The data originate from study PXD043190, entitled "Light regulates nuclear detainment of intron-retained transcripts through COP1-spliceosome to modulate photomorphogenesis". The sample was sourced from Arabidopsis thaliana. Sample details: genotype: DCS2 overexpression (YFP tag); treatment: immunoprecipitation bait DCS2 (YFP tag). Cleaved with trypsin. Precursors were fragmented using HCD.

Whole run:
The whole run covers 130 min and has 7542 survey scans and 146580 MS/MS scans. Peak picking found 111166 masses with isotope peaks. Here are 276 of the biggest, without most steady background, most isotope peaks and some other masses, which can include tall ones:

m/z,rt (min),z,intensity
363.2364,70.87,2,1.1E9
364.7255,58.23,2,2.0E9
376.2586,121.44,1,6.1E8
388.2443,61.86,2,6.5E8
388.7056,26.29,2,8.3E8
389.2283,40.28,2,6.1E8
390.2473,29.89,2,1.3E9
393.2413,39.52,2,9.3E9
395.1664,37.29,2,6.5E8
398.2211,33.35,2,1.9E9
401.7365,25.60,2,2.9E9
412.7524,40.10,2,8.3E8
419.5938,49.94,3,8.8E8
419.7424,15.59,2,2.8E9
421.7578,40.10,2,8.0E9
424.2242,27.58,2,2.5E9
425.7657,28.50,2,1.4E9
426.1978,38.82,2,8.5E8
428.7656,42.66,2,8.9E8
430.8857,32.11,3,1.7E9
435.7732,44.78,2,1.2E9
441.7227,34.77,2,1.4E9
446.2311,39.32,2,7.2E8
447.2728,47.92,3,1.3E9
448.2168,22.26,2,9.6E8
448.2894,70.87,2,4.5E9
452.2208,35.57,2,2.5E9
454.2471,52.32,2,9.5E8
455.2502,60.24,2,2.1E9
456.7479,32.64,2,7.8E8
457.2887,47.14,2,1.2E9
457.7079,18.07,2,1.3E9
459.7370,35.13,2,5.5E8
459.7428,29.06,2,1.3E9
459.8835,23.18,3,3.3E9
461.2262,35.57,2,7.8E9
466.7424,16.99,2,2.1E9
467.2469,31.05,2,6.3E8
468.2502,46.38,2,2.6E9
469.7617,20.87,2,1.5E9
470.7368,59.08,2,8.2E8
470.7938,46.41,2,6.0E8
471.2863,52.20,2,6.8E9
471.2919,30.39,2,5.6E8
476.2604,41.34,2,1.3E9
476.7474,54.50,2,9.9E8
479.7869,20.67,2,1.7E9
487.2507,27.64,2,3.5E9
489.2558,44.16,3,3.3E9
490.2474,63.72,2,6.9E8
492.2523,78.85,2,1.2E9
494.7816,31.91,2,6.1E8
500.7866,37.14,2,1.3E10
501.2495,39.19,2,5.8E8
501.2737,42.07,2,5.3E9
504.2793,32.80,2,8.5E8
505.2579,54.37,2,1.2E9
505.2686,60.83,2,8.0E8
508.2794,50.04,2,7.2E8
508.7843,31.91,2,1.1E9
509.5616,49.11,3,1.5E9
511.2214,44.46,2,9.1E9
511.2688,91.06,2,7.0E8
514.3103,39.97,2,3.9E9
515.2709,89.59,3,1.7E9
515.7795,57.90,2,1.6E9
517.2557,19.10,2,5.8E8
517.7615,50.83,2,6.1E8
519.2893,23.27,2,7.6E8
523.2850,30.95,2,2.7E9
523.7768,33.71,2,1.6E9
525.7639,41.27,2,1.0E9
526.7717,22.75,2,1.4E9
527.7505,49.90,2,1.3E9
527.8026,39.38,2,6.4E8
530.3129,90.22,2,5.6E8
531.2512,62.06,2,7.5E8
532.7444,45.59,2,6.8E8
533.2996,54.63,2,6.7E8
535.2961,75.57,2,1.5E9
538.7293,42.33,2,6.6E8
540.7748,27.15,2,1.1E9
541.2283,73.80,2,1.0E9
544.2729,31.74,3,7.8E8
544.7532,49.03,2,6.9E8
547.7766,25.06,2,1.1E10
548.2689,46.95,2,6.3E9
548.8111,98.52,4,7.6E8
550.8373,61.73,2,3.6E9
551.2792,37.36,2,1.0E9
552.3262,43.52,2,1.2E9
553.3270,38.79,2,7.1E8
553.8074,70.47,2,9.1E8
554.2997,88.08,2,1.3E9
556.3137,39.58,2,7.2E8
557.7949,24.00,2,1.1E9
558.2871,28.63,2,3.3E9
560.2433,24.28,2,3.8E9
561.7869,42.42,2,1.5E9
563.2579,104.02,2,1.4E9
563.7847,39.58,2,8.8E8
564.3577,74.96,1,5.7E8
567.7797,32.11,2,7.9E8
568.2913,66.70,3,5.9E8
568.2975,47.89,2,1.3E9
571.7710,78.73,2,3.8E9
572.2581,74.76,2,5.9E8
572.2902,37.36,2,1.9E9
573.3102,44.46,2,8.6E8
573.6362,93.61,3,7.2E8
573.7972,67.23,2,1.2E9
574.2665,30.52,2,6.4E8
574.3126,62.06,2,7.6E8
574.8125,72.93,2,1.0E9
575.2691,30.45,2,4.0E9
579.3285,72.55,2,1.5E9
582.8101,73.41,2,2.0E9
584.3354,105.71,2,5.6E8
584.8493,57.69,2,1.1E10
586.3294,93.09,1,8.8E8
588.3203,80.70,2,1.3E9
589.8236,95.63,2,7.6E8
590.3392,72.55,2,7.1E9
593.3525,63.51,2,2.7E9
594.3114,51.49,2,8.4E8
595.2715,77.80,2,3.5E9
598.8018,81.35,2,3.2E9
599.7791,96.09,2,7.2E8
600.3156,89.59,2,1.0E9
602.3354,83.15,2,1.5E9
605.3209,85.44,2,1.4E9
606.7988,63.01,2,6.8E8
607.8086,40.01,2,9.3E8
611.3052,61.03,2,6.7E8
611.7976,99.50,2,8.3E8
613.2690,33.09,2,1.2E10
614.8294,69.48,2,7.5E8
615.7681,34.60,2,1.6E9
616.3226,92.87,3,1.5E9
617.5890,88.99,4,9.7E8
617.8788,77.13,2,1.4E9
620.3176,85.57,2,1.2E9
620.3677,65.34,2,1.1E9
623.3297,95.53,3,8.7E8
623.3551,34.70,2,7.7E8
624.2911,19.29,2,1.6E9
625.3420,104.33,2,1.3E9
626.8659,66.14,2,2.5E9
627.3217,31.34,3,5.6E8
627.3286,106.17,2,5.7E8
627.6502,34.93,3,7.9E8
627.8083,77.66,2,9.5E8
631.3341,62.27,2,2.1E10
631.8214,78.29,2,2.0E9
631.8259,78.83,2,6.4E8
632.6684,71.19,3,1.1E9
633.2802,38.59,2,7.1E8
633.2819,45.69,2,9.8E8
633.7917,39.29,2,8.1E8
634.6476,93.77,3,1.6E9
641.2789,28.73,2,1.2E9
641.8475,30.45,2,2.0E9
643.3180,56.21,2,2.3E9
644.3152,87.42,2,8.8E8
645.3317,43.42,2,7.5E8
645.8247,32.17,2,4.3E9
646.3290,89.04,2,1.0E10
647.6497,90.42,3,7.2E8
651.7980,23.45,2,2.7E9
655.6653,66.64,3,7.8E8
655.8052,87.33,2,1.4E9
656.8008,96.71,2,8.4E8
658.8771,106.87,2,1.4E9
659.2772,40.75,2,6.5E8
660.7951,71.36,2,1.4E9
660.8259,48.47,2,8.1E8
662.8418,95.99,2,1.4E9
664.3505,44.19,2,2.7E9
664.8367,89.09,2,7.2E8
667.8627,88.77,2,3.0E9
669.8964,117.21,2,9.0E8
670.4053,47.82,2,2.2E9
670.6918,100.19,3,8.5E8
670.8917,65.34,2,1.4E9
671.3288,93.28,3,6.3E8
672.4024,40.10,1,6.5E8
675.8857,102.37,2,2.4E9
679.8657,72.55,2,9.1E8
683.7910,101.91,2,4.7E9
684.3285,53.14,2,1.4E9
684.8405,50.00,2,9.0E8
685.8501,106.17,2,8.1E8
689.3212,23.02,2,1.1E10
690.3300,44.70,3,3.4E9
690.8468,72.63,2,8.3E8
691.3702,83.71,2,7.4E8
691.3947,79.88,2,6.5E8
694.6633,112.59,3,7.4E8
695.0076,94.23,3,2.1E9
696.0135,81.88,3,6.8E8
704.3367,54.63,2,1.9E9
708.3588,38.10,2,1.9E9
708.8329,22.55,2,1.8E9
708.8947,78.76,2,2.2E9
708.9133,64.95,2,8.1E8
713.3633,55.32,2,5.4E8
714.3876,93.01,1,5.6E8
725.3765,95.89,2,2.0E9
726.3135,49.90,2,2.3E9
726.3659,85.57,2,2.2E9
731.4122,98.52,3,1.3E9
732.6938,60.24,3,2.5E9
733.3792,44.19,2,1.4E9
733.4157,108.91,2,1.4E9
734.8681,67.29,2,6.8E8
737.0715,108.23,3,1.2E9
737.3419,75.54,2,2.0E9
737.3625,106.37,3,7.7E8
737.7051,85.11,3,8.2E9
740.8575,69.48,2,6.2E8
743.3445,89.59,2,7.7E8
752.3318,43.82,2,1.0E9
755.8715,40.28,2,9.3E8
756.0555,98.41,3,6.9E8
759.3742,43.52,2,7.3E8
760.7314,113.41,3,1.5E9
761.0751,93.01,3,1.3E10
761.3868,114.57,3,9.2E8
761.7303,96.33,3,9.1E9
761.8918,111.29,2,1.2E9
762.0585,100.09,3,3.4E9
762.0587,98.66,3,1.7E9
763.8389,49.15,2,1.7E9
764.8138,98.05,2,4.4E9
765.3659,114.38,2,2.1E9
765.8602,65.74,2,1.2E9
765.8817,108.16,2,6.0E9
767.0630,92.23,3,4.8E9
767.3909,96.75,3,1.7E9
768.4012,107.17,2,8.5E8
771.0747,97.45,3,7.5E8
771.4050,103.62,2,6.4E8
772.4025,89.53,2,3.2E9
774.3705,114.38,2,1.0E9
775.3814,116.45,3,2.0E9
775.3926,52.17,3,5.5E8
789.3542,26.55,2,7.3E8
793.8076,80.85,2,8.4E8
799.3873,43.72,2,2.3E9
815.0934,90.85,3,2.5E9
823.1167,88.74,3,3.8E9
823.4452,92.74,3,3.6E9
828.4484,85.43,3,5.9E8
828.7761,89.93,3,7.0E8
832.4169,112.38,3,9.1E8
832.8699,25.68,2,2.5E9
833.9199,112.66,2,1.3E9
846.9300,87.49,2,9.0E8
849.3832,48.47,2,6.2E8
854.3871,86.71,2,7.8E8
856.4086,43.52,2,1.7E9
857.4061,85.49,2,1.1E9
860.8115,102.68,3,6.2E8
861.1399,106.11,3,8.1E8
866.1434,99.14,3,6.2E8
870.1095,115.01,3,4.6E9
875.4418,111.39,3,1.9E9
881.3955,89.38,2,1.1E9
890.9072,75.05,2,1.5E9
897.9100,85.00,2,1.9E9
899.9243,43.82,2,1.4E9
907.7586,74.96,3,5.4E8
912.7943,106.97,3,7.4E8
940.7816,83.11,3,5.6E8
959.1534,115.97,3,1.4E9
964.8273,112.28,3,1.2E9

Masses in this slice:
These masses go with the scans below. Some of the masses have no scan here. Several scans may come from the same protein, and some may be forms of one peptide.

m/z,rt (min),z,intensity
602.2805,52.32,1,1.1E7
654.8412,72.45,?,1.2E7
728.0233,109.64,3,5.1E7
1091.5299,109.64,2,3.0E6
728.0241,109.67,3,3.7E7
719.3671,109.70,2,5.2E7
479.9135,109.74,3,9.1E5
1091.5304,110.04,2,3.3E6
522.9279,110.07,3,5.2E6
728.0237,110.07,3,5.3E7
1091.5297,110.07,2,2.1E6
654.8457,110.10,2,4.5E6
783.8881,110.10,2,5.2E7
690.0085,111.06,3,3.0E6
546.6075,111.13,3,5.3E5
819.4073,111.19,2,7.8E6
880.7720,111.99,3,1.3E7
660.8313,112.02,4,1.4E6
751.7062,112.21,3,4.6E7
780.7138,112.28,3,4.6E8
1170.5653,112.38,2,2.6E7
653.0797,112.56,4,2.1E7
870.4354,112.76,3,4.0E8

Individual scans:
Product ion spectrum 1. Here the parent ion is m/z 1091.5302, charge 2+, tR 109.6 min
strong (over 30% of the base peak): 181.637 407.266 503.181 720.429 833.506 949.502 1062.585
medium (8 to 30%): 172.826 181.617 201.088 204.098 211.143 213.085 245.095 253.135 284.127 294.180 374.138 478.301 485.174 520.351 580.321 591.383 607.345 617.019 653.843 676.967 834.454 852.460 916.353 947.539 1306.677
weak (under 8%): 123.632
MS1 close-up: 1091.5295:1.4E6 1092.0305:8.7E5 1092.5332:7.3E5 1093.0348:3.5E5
Fragment assignments:
y2 +AN 204.10
b2 +IP 211.14
b4 +PV 407.27
b5 +L 520.35
b6 +A 591.38
b7 +E 720.43
b8 +L 833.51
b9 +N 947.54
b10 +D 1062.59
b12 +PM[+15.9949] 1306.68
int(AE) 201.09
int(DP) 213.09
int(PM[+15.9949]) 245.10
int(PPV) 294.18
int(PM[+15.9949]E) 374.14
int(PPVLA) 478.30
int(PM[+15.9949]EE) 503.18
int(PPVLAE) 607.35
Plausible peptides:
1. IPPVLAELNDPM[+15.9949]EEAETIAN 99%
Protein: DEAD-box ATP-dependent RNA helicase 35 (RH35, Q9LU46)

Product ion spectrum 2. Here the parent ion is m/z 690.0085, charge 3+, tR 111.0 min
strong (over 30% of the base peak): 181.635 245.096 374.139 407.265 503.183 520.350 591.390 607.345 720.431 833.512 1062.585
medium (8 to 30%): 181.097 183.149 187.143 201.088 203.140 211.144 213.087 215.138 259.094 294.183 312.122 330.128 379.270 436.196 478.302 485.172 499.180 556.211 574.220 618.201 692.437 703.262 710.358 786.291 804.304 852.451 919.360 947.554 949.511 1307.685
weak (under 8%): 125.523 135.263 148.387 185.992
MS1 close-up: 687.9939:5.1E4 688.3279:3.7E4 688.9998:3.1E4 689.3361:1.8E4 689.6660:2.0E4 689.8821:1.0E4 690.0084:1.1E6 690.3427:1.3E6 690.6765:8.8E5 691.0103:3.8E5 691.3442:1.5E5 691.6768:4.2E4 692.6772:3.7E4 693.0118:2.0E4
Against scan 1, the neutral mass is about 114.04 Da lighter. Recurring here: scan 1's b2, b4, b5, b6, b7, b8, b9 and b10.
Fragment assignments:
y2 +IA 203.14
b2 +IP 211.14
b4 +PV 407.27
b5 +L 520.35
b6 +A 591.39
b7 +E 720.43
b8 +L 833.51
b9 +N 947.55
b10 +D 1062.59
a2 183.15
a4 379.27
a7 692.44
int(TI-CO) 187.14
int(AE) 201.09
int(DP) 213.09
int(TI) 215.14
int(PM[+15.9949]) 245.10
int(EE) 259.09
int(PPV) 294.18
int(EEA-H2O) 312.12
int(EEA) 330.13
int(PM[+15.9949]E) 374.14
int(PPVLA) 478.30
int(PM[+15.9949]EE) 503.18
int(PM[+15.9949]EEA) 574.22
int(PPVLAE) 607.35
int(PM[+15.9949]EEAE) 703.26
Plausible peptides:
1. IPPVLAELNDPM[+15.9949]EEAETIA 99%
Protein: DEAD-box ATP-dependent RNA helicase 35 (RH35, Q9LU46)

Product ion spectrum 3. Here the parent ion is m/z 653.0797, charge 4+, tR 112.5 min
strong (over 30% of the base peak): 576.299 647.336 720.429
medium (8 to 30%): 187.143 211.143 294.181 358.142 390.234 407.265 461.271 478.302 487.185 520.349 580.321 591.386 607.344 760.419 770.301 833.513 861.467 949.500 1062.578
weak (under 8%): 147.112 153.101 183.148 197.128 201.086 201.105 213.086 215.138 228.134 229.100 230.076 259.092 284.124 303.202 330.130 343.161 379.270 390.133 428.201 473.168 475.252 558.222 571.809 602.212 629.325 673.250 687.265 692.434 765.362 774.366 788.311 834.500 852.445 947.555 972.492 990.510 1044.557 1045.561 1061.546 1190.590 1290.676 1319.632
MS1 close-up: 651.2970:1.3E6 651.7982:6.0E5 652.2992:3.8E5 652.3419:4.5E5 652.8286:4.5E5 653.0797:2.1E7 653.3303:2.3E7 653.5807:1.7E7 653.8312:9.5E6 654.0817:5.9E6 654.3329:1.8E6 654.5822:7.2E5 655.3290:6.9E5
Compared with scan 1, this peptide measures about 427.24 Da heavier. Recurring here: that scan's b2, b4, b5, b6, b7, b8, b9 and b10.
Fragment assignments:
y1 +K 147.11
y3 +GV 303.20
y4 +S 390.23
y5 +A 461.27
y6 +N[+0.9840] 576.30
y7 +A 647.34
y8 +I 760.42
y9 +T 861.47
y10 +E 990.51
y11 +A 1061.55
y12 +E 1190.59
y13 +E 1319.63
y15 2+ +PM 774.37
b2 +IP 211.14
b4 +PV 407.27
b5 +L 520.35
b6 +A 591.39
b7 +E 720.43
b8 +L 833.51
b9 +N 947.56
b10 +D 1062.58
b12 +PM 1290.68
y7-H2O 629.33
y10-H2O 972.49
y15-H2O 2+ 765.36
b10-NH3 1045.56
a2 183.15
a4 379.27
a7 692.43
int(TI-CO) 187.14
int(PV) 197.13
int(AE) 201.09
int(PM-CO) 201.11
int(DP) 213.09
int(TI) 215.14
int(LN) 228.13
int(PM) 229.10
int(ND) 230.08
int(EE) 259.09
int(PPV) 294.18
int(EEA) 330.13
int(LND) 343.16
int(PME) 358.14
int(MEE) 390.13
int(DPME) 473.17
int(PPVLA) 478.30
int(PMEE) 487.19
int(PMEEA) 558.22
int(PPVLAE) 607.34
int(PMEEAE) 687.27
Plausible peptides:
1. IPPVLAELNDPMEEAETIAN[+0.9840]ASGVK 99%
Protein: DEAD-box ATP-dependent RNA helicase 35 (RH35, Q9LU46)

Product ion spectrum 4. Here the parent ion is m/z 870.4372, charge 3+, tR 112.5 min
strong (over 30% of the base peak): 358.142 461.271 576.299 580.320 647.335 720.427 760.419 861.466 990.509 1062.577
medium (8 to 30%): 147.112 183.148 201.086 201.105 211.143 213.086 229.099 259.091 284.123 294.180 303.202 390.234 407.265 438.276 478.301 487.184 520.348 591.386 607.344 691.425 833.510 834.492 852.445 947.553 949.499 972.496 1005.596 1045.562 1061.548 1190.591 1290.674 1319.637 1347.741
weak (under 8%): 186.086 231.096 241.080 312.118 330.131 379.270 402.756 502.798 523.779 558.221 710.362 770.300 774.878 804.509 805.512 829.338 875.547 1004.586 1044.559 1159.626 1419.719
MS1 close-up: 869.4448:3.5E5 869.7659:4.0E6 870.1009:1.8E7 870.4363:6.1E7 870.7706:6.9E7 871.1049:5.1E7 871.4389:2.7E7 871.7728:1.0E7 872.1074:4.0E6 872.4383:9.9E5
The same neutral mass as scan 3, at another charge and at about the same time. The peaks in common include scan 3's y6, y7, y8, y9, y10, y11, y12 and y13.
Fragment assignments:
y1 +K 147.11
y3 +GV 303.20
y4 +S 390.23
y5 +A 461.27
y6 +N[+0.9840] 576.30
y7 +A 647.34
y8 +I 760.42
y9 +T 861.47
y10 +E 990.51
y11 +A 1061.55
y12 +E 1190.59
y13 +E 1319.64
b2 +IP 211.14
b4 +PV 407.27
b5 +L 520.35
b6 +A 591.39
b7 +E 720.43
b8 +L 833.51
b9 +N 947.55
b10 +D 1062.58
b11 +P 1159.63
b12 +M 1290.67
b13 +E 1419.72
y10-H2O 972.50
b10-NH3 1045.56
a2 183.15
a4 379.27
a8 805.51
int(AE) 201.09
int(PM-CO) 201.11
int(DP) 213.09
int(PM) 229.10
int(ET) 231.10
int(EE-H2O) 241.08
int(EE) 259.09
int(PPV) 294.18
int(EEA-H2O) 312.12
int(EEA) 330.13
int(PME) 358.14
int(PPVLA) 478.30
int(PMEE) 487.18
int(PMEEA) 558.22
int(PPVLAE) 607.34
Plausible peptides:
1. IPPVLAELNDPMEEAETIAN[+0.9840]ASGVK 95%
Protein: DEAD-box ATP-dependent RNA helicase 35 (RH35, Q9LU46)

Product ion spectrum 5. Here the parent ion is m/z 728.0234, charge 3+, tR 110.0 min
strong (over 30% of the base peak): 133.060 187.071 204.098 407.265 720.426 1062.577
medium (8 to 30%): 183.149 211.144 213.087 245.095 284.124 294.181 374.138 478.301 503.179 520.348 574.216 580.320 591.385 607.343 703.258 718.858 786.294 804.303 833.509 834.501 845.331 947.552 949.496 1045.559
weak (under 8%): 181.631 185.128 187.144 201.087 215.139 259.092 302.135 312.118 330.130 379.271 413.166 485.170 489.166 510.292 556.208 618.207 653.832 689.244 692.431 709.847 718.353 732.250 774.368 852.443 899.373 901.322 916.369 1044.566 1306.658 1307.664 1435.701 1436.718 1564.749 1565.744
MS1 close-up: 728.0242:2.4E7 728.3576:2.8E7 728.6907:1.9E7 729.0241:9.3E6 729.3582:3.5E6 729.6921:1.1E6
Same neutral mass as scan 1, at another charge and at about the same time. The peaks in common include that scan's b5, b6, b7, b8, b9, b10, b12 and y2.
Fragment assignments:
y1 +N 133.06
y2 +A 204.10
b2 +IP 211.14
b4 +PV 407.27
b5 +L 520.35
b6 +A 591.39
b7 +E 720.43
b8 +L 833.51
b9 +N 947.55
b10 +D 1062.58
b12 +PM[+15.9949] 1306.66
b13 +E 1435.70
b14 +E 1564.75
y2-NH3 187.07
b10-H2O 1044.57
b10-NH3 1045.56
a2 183.15
a4 379.27
a7 692.43
int(LA) 185.13
int(TI-CO) 187.14
int(AE) 201.09
int(DP) 213.09
int(TI) 215.14
int(PM[+15.9949]) 245.10
int(EE) 259.09
int(AET-H2O) 284.12
int(PPV) 294.18
int(AET) 302.14
int(EEA-H2O) 312.12
int(EEA) 330.13
int(PM[+15.9949]E) 374.14
int(PPVLA) 478.30
int(DPM[+15.9949]E) 489.17
int(PM[+15.9949]EE) 503.18
int(PVLAE) 510.29
int(PM[+15.9949]EEA) 574.22
int(PPVLAE) 607.34
int(PM[+15.9949]EEAE) 703.26
b12 M+1 1307.66
b14 M+1 1565.74
Plausible peptides:
1. IPPVLAELNDPM[+15.9949]EEAETIAN 99%
Protein: DEAD-box ATP-dependent RNA helicase 35 (RH35, Q9LU46)

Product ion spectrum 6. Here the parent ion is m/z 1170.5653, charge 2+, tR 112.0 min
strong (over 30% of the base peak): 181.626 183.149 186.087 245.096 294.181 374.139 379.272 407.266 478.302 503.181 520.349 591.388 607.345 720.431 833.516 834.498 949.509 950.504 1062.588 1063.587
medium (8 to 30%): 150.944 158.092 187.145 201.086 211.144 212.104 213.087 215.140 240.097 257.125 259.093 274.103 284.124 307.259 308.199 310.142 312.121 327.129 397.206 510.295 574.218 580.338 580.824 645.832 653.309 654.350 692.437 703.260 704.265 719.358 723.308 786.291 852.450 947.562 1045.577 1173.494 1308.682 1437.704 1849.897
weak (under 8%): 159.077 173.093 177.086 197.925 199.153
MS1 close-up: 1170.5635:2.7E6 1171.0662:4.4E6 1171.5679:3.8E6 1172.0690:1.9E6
Compared with scan 5, this peptide measures about 158.07 Da heavier. Recurring here: scan 5's b2, b4, b5, b6, b7, b8, b9 and b10.
Fragment assignments:
y2 +AS 177.09
b2 +IP 211.14
b3 +P 308.20
b4 +V 407.27
b5 +L 520.35
b6 +A 591.39
b7 +E 720.43
b8 +L 833.52
b9 +N 947.56
b10 +D 1062.59
y2-H2O 159.08
y3-NH3 274.10
a2 183.15
a4 379.27
a7 692.44
int(ANA) 257.13
int(PPV) 294.18
int(NDP) 327.13
int(PM[+15.9949]E) 374.14
int(PPVLA) 478.30
int(PM[+15.9949]EE) 503.18
int(PVLAE) 510.30
int(PM[+15.9949]EEA) 574.22
int(PPVLAE) 607.35
int(PM[+15.9949]EEAE) 703.26
Plausible peptides:
1. IPPVLAELNDPM[+15.9949]EEAETIANAS 90%
Protein: DEAD-box ATP-dependent RNA helicase 35 (RH35, Q9LU46)

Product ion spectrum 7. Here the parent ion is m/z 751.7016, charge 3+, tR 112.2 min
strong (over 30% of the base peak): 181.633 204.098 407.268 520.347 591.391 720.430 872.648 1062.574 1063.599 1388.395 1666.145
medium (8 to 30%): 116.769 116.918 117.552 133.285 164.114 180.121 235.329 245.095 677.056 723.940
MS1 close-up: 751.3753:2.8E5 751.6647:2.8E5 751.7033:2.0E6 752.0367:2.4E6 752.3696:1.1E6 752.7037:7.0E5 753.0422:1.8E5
Against scan 5, the neutral mass is about 71.03 Da heavier. Shared peaks include scan 5's b4, b5, b6, b7 and b10. Shifted by that mass: scan 5's y1 to 204.10 (y2 here).
Fragment assignments:
y2 +NA 204.10
b4 407.27
b5 +L 520.35
b6 +A 591.39
b7 +E 720.43
b10 +LND 1062.57
Plausible peptides:
1. IPPVLAELNDPM[+15.9949]EEAETIANA 90%
Protein: DEAD-box ATP-dependent RNA helicase 35 (RH35, Q9LU46)

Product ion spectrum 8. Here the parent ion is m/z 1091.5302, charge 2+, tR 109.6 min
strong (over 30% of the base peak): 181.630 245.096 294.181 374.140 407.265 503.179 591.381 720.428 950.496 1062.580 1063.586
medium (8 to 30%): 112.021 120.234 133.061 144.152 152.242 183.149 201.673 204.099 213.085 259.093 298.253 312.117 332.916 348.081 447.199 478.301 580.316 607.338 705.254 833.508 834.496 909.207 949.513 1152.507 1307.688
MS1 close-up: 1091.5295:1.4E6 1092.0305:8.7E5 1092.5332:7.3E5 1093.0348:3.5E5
The same precursor as scan 1 and at about the same time. Shared peaks include scan 1's b4, b6, b7, b8, b10 and y2.
Fragment assignments:
y1 +N 133.06
y2 +A 204.10
b4 407.27
b6 +LA 591.38
b7 +E 720.43
b8 +L 833.51
b10 +ND 1062.58
a2 183.15
int(PPV) 294.18
int(PM[+15.9949]E) 374.14
int(PPVLA) 478.30
int(PM[+15.9949]EE) 503.18
b10 M+1 1063.59
Plausible peptides:
1. IPPVLAELNDPM[+15.9949]EEAETIAN 90%
Protein: DEAD-box ATP-dependent RNA helicase 35 (RH35, Q9LU46)

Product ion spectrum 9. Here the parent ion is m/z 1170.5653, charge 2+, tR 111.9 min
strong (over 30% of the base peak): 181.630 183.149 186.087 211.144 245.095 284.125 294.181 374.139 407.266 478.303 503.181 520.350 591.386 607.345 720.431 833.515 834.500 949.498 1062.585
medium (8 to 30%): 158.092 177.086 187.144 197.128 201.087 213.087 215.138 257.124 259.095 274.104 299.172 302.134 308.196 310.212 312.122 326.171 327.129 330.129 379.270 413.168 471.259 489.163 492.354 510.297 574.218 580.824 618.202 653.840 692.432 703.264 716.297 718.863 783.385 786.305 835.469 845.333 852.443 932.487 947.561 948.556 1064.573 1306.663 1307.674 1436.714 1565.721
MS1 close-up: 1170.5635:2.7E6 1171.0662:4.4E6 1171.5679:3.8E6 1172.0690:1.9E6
Same precursor as scan 6 and at about the same time. The peaks in common include scan 6's b4, b5, b6, b7, b8, b9, b10 and y2.
Fragment assignments:
y2 +AS 177.09
b2 +IP 211.14
b3 +P 308.20
b4 +V 407.27
b5 +L 520.35
b6 +A 591.39
b7 +E 720.43
b8 +L 833.52
b9 +N 947.56
b10 +D 1062.59
b12 +PM[+15.9949] 1306.66
y3-NH3 274.10
a2 183.15
a4 379.27
a5 492.35
a7 692.43
int(ANA) 257.12
int(AET-H2O) 284.13
int(PPV) 294.18
int(IAN) 299.17
int(AET) 302.13
int(PVL) 310.21
int(EEA-H2O) 312.12
int(NDP) 327.13
int(EEA) 330.13
int(PM[+15.9949]E) 374.14
int(PPVLA) 478.30
int(DPM[+15.9949]E) 489.16
int(PM[+15.9949]EE) 503.18
int(PM[+15.9949]EEA) 574.22
int(PPVLAE) 607.35
int(PM[+15.9949]EEAE) 703.26
b9 M+1 948.56
b12 M+1 1307.67
Plausible peptides:
1. IPPVLAELNDPM[+15.9949]EEAETIANAS 99%
Protein: DEAD-box ATP-dependent RNA helicase 35 (RH35, Q9LU46)

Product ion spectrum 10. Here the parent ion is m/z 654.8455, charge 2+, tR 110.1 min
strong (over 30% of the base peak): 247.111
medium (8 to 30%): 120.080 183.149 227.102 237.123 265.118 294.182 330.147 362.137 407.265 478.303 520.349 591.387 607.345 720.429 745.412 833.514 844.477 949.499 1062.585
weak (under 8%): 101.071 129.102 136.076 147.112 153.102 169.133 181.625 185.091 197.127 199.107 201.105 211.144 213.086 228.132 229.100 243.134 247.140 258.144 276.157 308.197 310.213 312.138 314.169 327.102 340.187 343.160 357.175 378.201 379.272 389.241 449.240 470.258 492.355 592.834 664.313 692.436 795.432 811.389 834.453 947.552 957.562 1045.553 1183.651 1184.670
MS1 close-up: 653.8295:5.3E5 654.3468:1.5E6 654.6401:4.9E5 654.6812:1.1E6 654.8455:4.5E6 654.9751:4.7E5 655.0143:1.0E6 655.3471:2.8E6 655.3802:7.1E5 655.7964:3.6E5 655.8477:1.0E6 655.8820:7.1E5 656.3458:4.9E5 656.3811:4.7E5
Relative to scan 2, this peptide measures about 759.33 Da lighter. The peaks in common include scan 2's b2, b4, b5, b6, b7, b8, b9 and b10.
Fragment assignments:
y2 +PM 247.11
y3 +D 362.14
b2 +IP 211.14
b3 +P 308.20
b4 +V 407.27
b5 +L 520.35
b6 +A 591.39
b7 +E 720.43
b8 +L 833.51
b9 +N 947.55
b10 +D 1062.59
y2-H2O 229.10
b10-NH3 1045.55
a2 183.15
a4 379.27
a5 492.36
a7 692.44
int(PV-CO) 169.13
int(DP-CO) 185.09
int(PV) 197.13
int(DP) 213.09
int(EL) 243.13
int(PPV) 294.18
int(PVL) 310.21
int(LAE) 314.17
int(LND) 343.16
int(ELN) 357.18
int(PPVLA) 478.30
int(PPVLAE) 607.35
Plausible peptides:
1. IPPVLAELNDPM 99%
Protein: DEAD-box ATP-dependent RNA helicase 35 (RH35, Q9LU46)

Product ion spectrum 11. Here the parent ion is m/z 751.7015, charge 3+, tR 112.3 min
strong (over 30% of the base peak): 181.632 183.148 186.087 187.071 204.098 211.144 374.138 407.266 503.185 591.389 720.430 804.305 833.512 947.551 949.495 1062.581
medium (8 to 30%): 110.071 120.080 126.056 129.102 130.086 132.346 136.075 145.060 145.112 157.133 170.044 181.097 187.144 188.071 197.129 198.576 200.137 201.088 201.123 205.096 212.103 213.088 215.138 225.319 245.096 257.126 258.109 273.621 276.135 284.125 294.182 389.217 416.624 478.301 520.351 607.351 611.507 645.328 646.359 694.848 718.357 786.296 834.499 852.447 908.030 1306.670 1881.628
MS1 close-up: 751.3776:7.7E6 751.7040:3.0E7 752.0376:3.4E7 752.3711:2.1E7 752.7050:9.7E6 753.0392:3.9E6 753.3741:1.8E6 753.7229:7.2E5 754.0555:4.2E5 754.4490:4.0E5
The same precursor as scan 7 and at about the same time. Shared peaks include scan 7's b4, b5, b6, b7, b10 and y2.
Fragment assignments:
y2 +NA 204.10
b2 +IP 211.14
b4 +PV 407.27
b5 +L 520.35
b6 +A 591.39
b7 +E 720.43
b8 +L 833.51
b9 +N 947.55
b10 +D 1062.58
b12 +PM[+15.9949] 1306.67
y2-H2O 186.09
y2-NH3 187.07
y3-H2O 257.13
y3-NH3 258.11
a2 183.15
int(PPV) 294.18
int(PM[+15.9949]E) 374.14
int(PPVLA) 478.30
Plausible peptides:
1. IPPVLAELNDPM[+15.9949]EEAETIANA 99%
Protein: DEAD-box ATP-dependent RNA helicase 35 (RH35, Q9LU46)

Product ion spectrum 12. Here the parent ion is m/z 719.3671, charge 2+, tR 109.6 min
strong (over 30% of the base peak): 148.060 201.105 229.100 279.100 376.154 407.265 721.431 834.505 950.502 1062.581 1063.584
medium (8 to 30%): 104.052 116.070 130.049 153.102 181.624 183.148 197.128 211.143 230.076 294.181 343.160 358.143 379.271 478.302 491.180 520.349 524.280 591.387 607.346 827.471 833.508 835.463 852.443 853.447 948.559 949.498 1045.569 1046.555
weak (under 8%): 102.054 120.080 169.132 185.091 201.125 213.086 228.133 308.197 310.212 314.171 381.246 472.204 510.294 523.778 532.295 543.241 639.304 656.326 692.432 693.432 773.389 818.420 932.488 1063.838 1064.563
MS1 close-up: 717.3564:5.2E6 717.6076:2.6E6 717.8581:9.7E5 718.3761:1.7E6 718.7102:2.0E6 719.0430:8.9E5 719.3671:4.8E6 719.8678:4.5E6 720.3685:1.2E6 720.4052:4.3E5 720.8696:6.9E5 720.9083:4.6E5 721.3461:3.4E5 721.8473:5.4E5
Relative to scan 10, the neutral mass is about 129.04 Da heavier. Recurring here: scan 10's b2, b3, b4, b5, b6, b8 and b10. Moved by the same mass: that scan's y2 to 376.15 (y3 here), y3 to 491.18 (y4 here).
Fragment assignments:
y1 +E 148.06
y2 +M 279.10
y3 +P 376.15
y4 +D 491.18
b2 +IP 211.14
b3 +P 308.20
b4 +V 407.27
b5 +L 520.35
b6 +A 591.39
b8 +EL 833.51
b10 +ND 1062.58
y1-H2O 130.05
y3-H2O 358.14
a2 183.15
a4 379.27
int(PPV) 294.18
int(PVL) 310.21
int(LAE) 314.17
int(LND) 343.16
int(ELND) 472.20
int(PPVLA) 478.30
int(PVLAE) 510.29
int(PPVLAE) 607.35
imm. E 102.05
imm. M 104.05
Plausible peptides:
1. IPPVLAELNDPME 99%
Protein: DEAD-box ATP-dependent RNA helicase 35 (RH35, Q9LU46)

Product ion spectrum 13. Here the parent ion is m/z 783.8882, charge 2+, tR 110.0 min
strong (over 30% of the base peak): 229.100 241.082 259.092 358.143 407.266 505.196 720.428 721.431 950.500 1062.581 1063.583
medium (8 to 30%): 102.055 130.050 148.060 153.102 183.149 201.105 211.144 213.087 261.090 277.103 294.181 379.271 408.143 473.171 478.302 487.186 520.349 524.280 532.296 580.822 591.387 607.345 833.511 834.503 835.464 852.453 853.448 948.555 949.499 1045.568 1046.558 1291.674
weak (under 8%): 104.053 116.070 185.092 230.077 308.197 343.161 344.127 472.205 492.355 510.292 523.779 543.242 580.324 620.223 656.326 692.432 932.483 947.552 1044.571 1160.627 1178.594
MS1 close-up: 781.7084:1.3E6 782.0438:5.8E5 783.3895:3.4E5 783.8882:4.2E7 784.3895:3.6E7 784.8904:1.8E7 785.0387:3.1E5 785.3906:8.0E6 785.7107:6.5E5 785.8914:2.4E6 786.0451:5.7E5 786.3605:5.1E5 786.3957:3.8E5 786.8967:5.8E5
Compared with scan 12, this peptide measures about 129.04 Da heavier. Recurring here: scan 12's b2, b3, b4, b5, b6, b8, b10 and y1. Moved by the same mass: scan 12's y2 to 408.14 (y3 here), y3 to 505.20 (y4 here), y4 to 620.22 (y5 here).
Fragment assignments:
y1 +E 148.06
y2 +E 277.10
y3 +M 408.14
y4 +P 505.20
y5 +D 620.22
b2 +IP 211.14
b3 +P 308.20
b4 +V 407.27
b5 +L 520.35
b6 +A 591.39
b7 +E 720.43
b8 +L 833.51
b9 +N 947.55
b10 +D 1062.58
y1-H2O 130.05
y2-H2O 259.09
y4-H2O 487.19
b10-H2O 1044.57
a2 183.15
a4 379.27
a5 492.36
a7 692.43
int(DP-CO) 185.09
int(PM-CO) 201.11
int(DP) 213.09
int(PM) 229.10
int(ND) 230.08
int(ME) 261.09
int(PPV) 294.18
int(LND) 343.16
int(DPM) 344.13
int(PME) 358.14
int(ELND) 472.21
int(DPME) 473.17
int(PPVLA) 478.30
int(PVLAE) 510.29
int(PPVLAE) 607.35
imm. E 102.06
imm. M 104.05
Plausible peptides:
1. IPPVLAELNDPMEE 99%
Protein: DEAD-box ATP-dependent RNA helicase 35 (RH35, Q9LU46)

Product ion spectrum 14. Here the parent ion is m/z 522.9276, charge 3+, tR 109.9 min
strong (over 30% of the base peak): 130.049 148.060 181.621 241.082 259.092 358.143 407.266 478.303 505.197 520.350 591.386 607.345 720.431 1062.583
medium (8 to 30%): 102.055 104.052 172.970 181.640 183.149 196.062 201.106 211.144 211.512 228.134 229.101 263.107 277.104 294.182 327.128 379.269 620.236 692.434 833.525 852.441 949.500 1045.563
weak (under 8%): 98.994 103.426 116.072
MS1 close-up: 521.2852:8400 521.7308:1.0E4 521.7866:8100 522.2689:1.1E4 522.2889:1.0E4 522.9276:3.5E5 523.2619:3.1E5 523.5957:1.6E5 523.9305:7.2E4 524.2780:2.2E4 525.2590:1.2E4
The same neutral mass as scan 13, in a different charge state and at about the same time. The peaks in common include scan 13's b4, b5, b6, b7, b10, y1, y2 and y4.
Fragment assignments:
y1 +E 148.06
y2 +E 277.10
y4 +PM 505.20
b2 +IP 211.14
b4 +PV 407.27
b5 +L 520.35
b6 +A 591.39
b7 +E 720.43
b10 +LND 1062.58
y1-H2O 130.05
y2-H2O 259.09
b10-NH3 1045.56
a2 183.15
a4 379.27
a7 692.43
int(PM-CO) 201.11
int(LN) 228.13
int(PM) 229.10
int(PPV) 294.18
int(NDP) 327.13
int(PME) 358.14
int(PPVLA) 478.30
int(PPVLAE) 607.35
imm. E 102.06
imm. M 104.05
Plausible peptides:
1. IPPVLAELNDPMEE 99%
Protein: DEAD-box ATP-dependent RNA helicase 35 (RH35, Q9LU46)

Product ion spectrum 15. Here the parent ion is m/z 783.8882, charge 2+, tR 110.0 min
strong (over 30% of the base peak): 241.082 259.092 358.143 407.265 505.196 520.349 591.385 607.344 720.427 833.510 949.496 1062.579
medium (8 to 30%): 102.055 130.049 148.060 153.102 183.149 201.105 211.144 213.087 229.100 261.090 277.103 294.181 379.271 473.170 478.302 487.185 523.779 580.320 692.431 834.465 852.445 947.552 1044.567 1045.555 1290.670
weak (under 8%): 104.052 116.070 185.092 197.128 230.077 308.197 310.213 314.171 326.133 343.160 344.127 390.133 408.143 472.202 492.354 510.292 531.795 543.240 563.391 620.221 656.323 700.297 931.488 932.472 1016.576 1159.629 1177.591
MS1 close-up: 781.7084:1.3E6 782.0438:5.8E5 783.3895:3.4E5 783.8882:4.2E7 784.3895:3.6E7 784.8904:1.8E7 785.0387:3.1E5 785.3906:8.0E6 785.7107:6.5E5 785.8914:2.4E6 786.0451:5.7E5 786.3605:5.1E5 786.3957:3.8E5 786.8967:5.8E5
Same precursor as scan 13 and at about the same time. The peaks in common include that scan's b8, b9, b10, y1, y2, y3, y4 and y5.
Fragment assignments:
y1 +E 148.06
y2 +E 277.10
y3 +M 408.14
y4 +P 505.20
y5 +D 620.22
b2 +IP 211.14
b3 +P 308.20
b4 +V 407.27
b5 +L 520.35
b6 +A 591.39
b7 +E 720.43
b8 +L 833.51
b9 +N 947.55
b10 +D 1062.58
b11 +P 1159.63
b12 +M 1290.67
y1-H2O 130.05
y2-H2O 259.09
y3-H2O 390.13
y4-H2O 487.19
b10-H2O 1044.57
b10-NH3 1045.56
a2 183.15
a4 379.27
a5 492.35
a6 563.39
a7 692.43
int(DP-CO) 185.09
int(PV) 197.13
int(PM-CO) 201.11
int(DP) 213.09
int(PM) 229.10
int(ND) 230.08
int(ME) 261.09
int(PPV) 294.18
int(PVL) 310.21
int(LAE) 314.17
int(LND) 343.16
int(DPM) 344.13
int(PME) 358.14
int(ELND) 472.20
int(DPME) 473.17
int(PPVLA) 478.30
int(PVLAE) 510.29
int(PPVLAE) 607.34
imm. E 102.06
imm. M 104.05
Plausible peptides:
1. IPPVLAELNDPMEE 95%
Protein: DEAD-box ATP-dependent RNA helicase 35 (RH35, Q9LU46)

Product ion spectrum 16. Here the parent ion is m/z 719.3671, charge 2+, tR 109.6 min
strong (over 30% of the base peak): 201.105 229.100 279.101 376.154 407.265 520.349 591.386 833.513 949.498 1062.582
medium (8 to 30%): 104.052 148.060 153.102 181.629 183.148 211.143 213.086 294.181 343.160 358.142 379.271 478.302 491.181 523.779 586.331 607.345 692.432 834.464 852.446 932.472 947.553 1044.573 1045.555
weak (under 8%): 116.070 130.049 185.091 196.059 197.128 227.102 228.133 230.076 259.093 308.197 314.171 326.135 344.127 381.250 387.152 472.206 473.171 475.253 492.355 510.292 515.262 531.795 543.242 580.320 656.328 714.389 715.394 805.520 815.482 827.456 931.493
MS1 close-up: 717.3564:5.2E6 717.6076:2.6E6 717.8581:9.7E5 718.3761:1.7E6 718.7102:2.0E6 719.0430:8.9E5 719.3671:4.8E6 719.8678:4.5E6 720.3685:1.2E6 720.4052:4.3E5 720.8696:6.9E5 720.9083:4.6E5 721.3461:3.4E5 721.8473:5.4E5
The same precursor as scan 12 and at about the same time. Recurring here: scan 12's b5, b6, b8, b10, y1, y2, y3 and y4.
Fragment assignments:
y1 +E 148.06
y2 +M 279.10
y3 +P 376.15
y4 +D 491.18
b2 +IP 211.14
b3 +P 308.20
b4 +V 407.27
b5 +L 520.35
b6 +A 591.39
b8 +EL 833.51
b9 +N 947.55
b10 +D 1062.58
y1-H2O 130.05
y3-H2O 358.14
y4-H2O 473.17
b10-H2O 1044.57
b10-NH3 1045.56
a2 183.15
a4 379.27
a5 492.36
a8 805.52
int(DP-CO) 185.09
int(PV) 197.13
int(PM-CO) 201.11
int(DP) 213.09
int(LN) 228.13
int(PM) 229.10
int(ND) 230.08
int(PPV) 294.18
int(LAE) 314.17
int(LND) 343.16
int(DPM) 344.13
int(PVLA) 381.25
int(ELND) 472.21
int(PPVLA) 478.30
int(PVLAE) 510.29
int(PPVLAE) 607.35
imm. M 104.05
Plausible peptides:
1. IPPVLAELNDPME 99%
Protein: DEAD-box ATP-dependent RNA helicase 35 (RH35, Q9LU46)

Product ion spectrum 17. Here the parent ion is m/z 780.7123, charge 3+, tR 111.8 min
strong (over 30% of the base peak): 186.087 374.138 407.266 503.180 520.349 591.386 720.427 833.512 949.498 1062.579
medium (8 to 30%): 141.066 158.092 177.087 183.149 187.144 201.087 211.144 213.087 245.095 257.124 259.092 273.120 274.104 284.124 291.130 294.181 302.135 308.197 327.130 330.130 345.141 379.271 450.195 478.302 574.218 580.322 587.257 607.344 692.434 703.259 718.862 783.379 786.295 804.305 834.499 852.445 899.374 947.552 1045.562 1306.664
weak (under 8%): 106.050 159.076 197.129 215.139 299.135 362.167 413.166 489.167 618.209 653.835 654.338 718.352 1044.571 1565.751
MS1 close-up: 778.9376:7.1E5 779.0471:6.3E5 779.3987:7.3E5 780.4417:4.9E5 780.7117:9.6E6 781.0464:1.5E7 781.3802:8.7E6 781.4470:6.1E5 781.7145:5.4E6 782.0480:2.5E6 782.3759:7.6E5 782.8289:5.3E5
The same neutral mass as scan 6, at another charge and at about the same time. Recurring here: scan 6's b4, b5, b6, b7, b8, b9, b10 and y2.
Fragment assignments:
y1 +S 106.05
y2 +A 177.09
y3 +N 291.13
y4 +A 362.17
b2 +IP 211.14
b3 +P 308.20
b4 +V 407.27
b5 +L 520.35
b6 +A 591.39
b7 +E 720.43
b8 +L 833.51
b9 +N 947.55
b10 +D 1062.58
b12 +PM[+15.9949] 1306.66
y2-H2O 159.08
y3-H2O 273.12
y3-NH3 274.10
y4-NH3 345.14
b10-H2O 1044.57
b10-NH3 1045.56
a2 183.15
a4 379.27
a7 692.43
int(AN-CO) 158.09
int(AN) 186.09
int(TI-CO) 187.14
int(PV) 197.13
int(AE) 201.09
int(DP) 213.09
int(TI) 215.14
int(PM[+15.9949]) 245.10
int(ANA) 257.12
int(EE) 259.09
int(AET-H2O) 284.12
int(PPV) 294.18
int(AET) 302.14
int(NDP) 327.13
int(EEA) 330.13
int(PM[+15.9949]E) 374.14
int(PPVLA) 478.30
int(DPM[+15.9949]E) 489.17
int(PM[+15.9949]EE) 503.18
int(PM[+15.9949]EEA) 574.22
int(PPVLAE) 607.34
int(PM[+15.9949]EEAE) 703.26
Plausible peptides:
1. IPPVLAELNDPM[+15.9949]EEAETIANAS 99%
Protein: DEAD-box ATP-dependent RNA helicase 35 (RH35, Q9LU46)

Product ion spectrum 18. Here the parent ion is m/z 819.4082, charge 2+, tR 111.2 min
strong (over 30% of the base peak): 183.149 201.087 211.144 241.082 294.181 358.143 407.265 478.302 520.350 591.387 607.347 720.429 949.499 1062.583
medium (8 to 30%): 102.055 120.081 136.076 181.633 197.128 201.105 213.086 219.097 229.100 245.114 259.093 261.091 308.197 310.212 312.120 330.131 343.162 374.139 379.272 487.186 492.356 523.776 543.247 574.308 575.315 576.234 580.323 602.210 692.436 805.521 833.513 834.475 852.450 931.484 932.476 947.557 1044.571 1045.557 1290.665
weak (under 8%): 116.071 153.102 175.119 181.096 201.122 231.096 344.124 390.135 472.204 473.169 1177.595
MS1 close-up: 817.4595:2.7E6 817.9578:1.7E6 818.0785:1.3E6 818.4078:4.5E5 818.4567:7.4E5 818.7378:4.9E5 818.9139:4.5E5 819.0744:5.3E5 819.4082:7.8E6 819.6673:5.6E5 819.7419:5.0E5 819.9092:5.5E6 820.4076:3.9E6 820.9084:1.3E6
Relative to scan 13, this peptide measures about 71.04 Da heavier. The peaks in common include scan 13's b3, b4, b5, b6, b7, b8, b9 and b10. Shifted by that mass: that scan's y1 to 219.10 (y2 here), y4 to 576.23 (y5 here).
Fragment assignments:
y2 +EA 219.10
y5 +PME 576.23
b2 +IP 211.14
b3 +P 308.20
b4 +V 407.27
b5 +L 520.35
b6 +A 591.39
b7 +E 720.43
b8 +L 833.51
b9 +N 947.56
b10 +D 1062.58
b12 +PM 1290.67
y2-H2O 201.09
y3-H2O 330.13
b10-H2O 1044.57
b10-NH3 1045.56
a2 183.15
a4 379.27
a5 492.36
a7 692.44
a8 805.52
int(PV) 197.13
int(PM-CO) 201.11
int(DP) 213.09
int(PM) 229.10
int(EE-CO) 231.10
int(EE-H2O) 241.08
int(EE) 259.09
int(ME) 261.09
int(PPV) 294.18
int(PVL) 310.21
int(LND) 343.16
int(DPM) 344.12
int(PME) 358.14
int(MEE) 390.14
int(ELND) 472.20
int(DPME) 473.17
int(PPVLA) 478.30
int(PMEE) 487.19
int(PPVLAE) 607.35
imm. E 102.06
Plausible peptides:
1. IPPVLAELNDPMEEA 99%
Protein: DEAD-box ATP-dependent RNA helicase 35 (RH35, Q9LU46)

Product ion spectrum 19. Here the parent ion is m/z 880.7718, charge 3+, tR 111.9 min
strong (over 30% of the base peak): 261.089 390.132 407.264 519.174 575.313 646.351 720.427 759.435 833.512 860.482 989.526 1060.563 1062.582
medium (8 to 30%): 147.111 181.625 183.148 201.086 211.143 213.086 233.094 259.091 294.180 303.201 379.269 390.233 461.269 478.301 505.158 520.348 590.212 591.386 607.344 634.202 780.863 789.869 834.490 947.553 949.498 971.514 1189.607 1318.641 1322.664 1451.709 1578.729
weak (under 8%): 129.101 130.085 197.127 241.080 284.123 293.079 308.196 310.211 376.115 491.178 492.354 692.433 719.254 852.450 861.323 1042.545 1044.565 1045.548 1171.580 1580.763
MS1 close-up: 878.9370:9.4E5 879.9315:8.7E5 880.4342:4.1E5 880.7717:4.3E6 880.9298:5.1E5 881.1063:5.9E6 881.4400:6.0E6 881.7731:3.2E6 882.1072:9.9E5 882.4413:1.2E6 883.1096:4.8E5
Compared with scan 4, the neutral mass is about 31.00 Da heavier. The peaks in common include scan 4's b7, b8, b9, b10, y1, y3, y4 and y5.
Fragment assignments:
y1 +K 147.11
y3 +GV 303.20
y4 +S 390.23
y5 +A 461.27
y6 +N 575.31
y7 +A 646.35
y8 +I 759.44
y9 +T 860.48
y10 +E 989.53
y11 +A 1060.56
y12 +E 1189.61
y13 +E 1318.64
y15 +PM[+31.9898] 1578.73
y15 2+ 789.87
b2 +IP 211.14
b3 +P 308.20
b4 +V 407.26
b5 +L 520.35
b6 +A 591.39
b7 +E 720.43
b8 +L 833.51
b9 +N 947.55
b10 +D 1062.58
b12 +PM[+31.9898] 1322.66
b13 +E 1451.71
b14 +E 1580.76
y1-H2O 129.10
y1-NH3 130.09
y10-H2O 971.51
y11-H2O 1042.55
y15-H2O 2+ 780.86
b10-H2O 1044.57
b10-NH3 1045.55
a2 183.15
a4 379.27
a5 492.35
a7 692.43
int(PV) 197.13
int(AE) 201.09
int(DP) 213.09
int(PM[+31.9898]-CO) 233.09
int(EE-H2O) 241.08
int(EE) 259.09
int(PM[+31.9898]) 261.09
int(M[+31.9898]E) 293.08
int(PPV) 294.18
int(PVL) 310.21
int(DPM[+31.9898]) 376.12
int(PM[+31.9898]E) 390.13
int(PPVLA) 478.30
int(DPM[+31.9898]E) 505.16
int(PM[+31.9898]EE) 519.17
int(PM[+31.9898]EEA) 590.21
int(PPVLAE) 607.34
int(PM[+31.9898]EEAE) 719.25
Plausible peptides:
1. IPPVLAELNDPM[+31.9898]EEAETIANASGVK 85%
Protein: DEAD-box ATP-dependent RNA helicase 35 (RH35, Q9LU46)

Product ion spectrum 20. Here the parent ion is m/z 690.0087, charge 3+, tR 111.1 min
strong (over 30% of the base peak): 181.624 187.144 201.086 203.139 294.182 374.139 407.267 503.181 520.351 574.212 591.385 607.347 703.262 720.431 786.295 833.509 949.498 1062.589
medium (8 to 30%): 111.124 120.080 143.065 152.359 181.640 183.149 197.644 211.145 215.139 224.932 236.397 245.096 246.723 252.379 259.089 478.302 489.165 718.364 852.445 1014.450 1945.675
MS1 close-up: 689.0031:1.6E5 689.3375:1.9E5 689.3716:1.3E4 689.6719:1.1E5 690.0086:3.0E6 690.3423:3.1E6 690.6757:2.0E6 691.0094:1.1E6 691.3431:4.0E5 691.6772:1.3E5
The same precursor as scan 2 and at about the same time. Shared peaks include that scan's b2, b4, b5, b6, b7, b8, b10 and y2.
Fragment assignments:
y2 +IA 203.14
b2 +IP 211.15
b4 +PV 407.27
b5 +L 520.35
b6 +A 591.39
b7 +E 720.43
b8 +L 833.51
b10 +ND 1062.59
a2 183.15
int(PPV) 294.18
int(PM[+15.9949]E) 374.14
int(PPVLA) 478.30
int(DPM[+15.9949]E) 489.17
int(PM[+15.9949]EE) 503.18
int(PPVLAE) 607.35
int(PM[+15.9949]EEAE) 703.26
Plausible peptides:
1. IPPVLAELNDPM[+15.9949]EEAETIA 90%
Protein: DEAD-box ATP-dependent RNA helicase 35 (RH35, Q9LU46)

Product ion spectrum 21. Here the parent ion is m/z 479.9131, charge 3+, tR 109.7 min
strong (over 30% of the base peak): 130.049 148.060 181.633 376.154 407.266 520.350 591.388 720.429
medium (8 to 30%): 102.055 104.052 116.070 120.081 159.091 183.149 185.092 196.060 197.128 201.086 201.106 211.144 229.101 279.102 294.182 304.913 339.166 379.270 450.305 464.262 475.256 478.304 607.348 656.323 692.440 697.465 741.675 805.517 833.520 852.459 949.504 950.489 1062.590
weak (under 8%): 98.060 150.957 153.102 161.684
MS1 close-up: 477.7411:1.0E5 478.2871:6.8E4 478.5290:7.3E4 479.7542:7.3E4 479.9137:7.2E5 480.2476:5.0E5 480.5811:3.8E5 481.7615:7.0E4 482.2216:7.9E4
Same neutral mass as scan 12, in a different charge state and at about the same time. The peaks in common include that scan's b4, b5, b6, b8, b10, y1, y2 and y3.
Fragment assignments:
y1 +E 148.06
y2 +M 279.10
y3 +P 376.15
b2 +IP 211.14
b4 +PV 407.27
b5 +L 520.35
b6 +A 591.39
b7 +E 720.43
b8 +L 833.52
b10 +ND 1062.59
y1-H2O 130.05
a2 183.15
a4 379.27
a7 692.44
a8 805.52
int(PV) 197.13
int(AE) 201.09
int(PM-CO) 201.11
int(PM) 229.10
int(PPV) 294.18
int(PPVLA) 478.30
int(PPVLAE) 607.35
imm. E 102.06
imm. M 104.05
Plausible peptides:
1. IPPVLAELNDPME 99%
Protein: DEAD-box ATP-dependent RNA helicase 35 (RH35, Q9LU46)

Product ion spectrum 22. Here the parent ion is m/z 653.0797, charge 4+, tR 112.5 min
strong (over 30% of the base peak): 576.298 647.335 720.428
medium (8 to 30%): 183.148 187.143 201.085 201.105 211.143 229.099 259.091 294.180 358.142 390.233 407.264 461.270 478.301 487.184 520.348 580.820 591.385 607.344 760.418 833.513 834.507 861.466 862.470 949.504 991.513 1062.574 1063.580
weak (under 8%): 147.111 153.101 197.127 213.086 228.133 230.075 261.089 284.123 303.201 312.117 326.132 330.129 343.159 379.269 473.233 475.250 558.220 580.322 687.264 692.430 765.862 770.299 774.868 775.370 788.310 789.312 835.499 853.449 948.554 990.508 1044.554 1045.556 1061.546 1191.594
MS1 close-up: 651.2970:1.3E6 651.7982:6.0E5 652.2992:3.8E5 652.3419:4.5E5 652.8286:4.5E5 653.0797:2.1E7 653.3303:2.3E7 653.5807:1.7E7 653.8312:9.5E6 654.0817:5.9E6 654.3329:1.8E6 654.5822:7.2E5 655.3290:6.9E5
Same precursor as scan 3 and at about the same time. Shared peaks include that scan's y4, y5, y6, y7, y8, y9, y10 and y11.
Fragment assignments:
y1 +K 147.11
y3 +GV 303.20
y4 +S 390.23
y5 +A 461.27
y6 +N[+0.9840] 576.30
y7 +A 647.34
y8 +I 760.42
y9 +T 861.47
y10 +E 990.51
y11 +A 1061.55
b2 +IP 211.14
b4 +PV 407.26
b5 +L 520.35
b6 +A 591.39
b7 +E 720.43
b8 +L 833.51
b10 +ND 1062.57
b10-NH3 1045.56
a2 183.15
a4 379.27
a7 692.43
int(PV) 197.13
int(AE) 201.09
int(PM-CO) 201.11
int(DP) 213.09
int(LN) 228.13
int(PM) 229.10
int(ND) 230.08
int(EE) 259.09
int(ME) 261.09
int(PPV) 294.18
int(EEA-H2O) 312.12
int(EEA) 330.13
int(LND) 343.16
int(PME) 358.14
int(PPVLA) 478.30
int(PMEE) 487.18
int(PMEEA) 558.22
int(PPVLAE) 607.34
int(PMEEAE) 687.26
y9 M+1 862.47
b10 M+1 1063.58
Plausible peptides:
1. IPPVLAELNDPMEEAETIAN[+0.9840]ASGVK 99%
Protein: DEAD-box ATP-dependent RNA helicase 35 (RH35, Q9LU46)

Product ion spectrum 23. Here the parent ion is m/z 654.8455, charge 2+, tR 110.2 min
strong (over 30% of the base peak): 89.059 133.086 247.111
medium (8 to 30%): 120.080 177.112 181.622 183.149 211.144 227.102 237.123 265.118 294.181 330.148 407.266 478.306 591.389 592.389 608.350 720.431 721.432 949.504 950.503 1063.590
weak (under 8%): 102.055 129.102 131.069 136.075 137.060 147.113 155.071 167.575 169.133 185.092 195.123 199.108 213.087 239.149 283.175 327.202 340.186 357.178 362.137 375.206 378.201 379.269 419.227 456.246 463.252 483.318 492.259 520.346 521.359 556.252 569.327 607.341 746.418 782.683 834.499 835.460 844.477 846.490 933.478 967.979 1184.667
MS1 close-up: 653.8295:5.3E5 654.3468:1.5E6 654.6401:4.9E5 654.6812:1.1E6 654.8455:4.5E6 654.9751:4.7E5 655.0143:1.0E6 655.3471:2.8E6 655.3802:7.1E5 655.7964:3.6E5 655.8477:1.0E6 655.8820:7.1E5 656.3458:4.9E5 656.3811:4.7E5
The same precursor as scan 10 and at about the same time. Shared peaks include that scan's b2, b4, b5, b6, b7, y2 and y3.
Fragment assignments:
y2 +PM 247.11
y3 +D 362.14
b2 +IP 211.14
b4 +PV 407.27
b5 +L 520.35
b6 +A 591.39
b7 +E 720.43
a2 183.15
a4 379.27
int(PPV) 294.18
int(ELN) 357.18
int(PPVLA) 478.31
int(PPVLAE) 607.34
imm. E 102.06
Plausible peptides:
1. IPPVLAELNDPM 99%
Protein: DEAD-box ATP-dependent RNA helicase 35 (RH35, Q9LU46)

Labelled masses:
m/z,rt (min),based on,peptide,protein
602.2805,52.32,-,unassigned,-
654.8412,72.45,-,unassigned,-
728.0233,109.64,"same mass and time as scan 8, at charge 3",IPPVLAELNDPM[+15.9949]EEAETIAN,RH35
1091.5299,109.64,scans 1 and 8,IPPVLAELNDPM[+15.9949]EEAETIAN,RH35
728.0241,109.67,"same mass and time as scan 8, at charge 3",IPPVLAELNDPM[+15.9949]EEAETIAN,RH35
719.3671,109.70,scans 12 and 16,IPPVLAELNDPME,RH35
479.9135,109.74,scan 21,IPPVLAELNDPME,RH35
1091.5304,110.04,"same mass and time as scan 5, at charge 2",IPPVLAELNDPM[+15.9949]EEAETIAN,RH35
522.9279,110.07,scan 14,IPPVLAELNDPMEE,RH35
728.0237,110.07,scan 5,IPPVLAELNDPM[+15.9949]EEAETIAN,RH35
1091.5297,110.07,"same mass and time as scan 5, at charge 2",IPPVLAELNDPM[+15.9949]EEAETIAN,RH35
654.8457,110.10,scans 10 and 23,IPPVLAELNDPM,RH35
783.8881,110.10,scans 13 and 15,IPPVLAELNDPMEE,RH35
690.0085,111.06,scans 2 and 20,IPPVLAELNDPM[+15.9949]EEAETIA,RH35
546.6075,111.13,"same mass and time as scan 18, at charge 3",IPPVLAELNDPMEEA,RH35
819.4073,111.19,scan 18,IPPVLAELNDPMEEA,RH35
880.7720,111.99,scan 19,IPPVLAELNDPM[+31.9898]EEAETIANASGVK,RH35
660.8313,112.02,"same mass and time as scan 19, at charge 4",IPPVLAELNDPM[+31.9898]EEAETIANASGVK,RH35
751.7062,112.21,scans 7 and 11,IPPVLAELNDPM[+15.9949]EEAETIANA,RH35
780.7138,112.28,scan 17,IPPVLAELNDPM[+15.9949]EEAETIANAS,RH35
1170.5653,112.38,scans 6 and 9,IPPVLAELNDPM[+15.9949]EEAETIANAS,RH35
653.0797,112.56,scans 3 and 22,IPPVLAELNDPMEEAETIAN[+0.9840]ASGVK,RH35
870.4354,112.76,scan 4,IPPVLAELNDPMEEAETIAN[+0.9840]ASGVK,RH35

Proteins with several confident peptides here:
- Scans 1, 2, 3, 4, 5, 6, 7, 8, 9, 10, 11, 12, 13, 14, 15, 16, 17, 18, 19, 20, 21, 22 and 23: 9 peptides of DEAD-box ATP-dependent RNA helicase 35 (RH35, Q9LU46). These scans cover residues 524-548 of its 591 residues.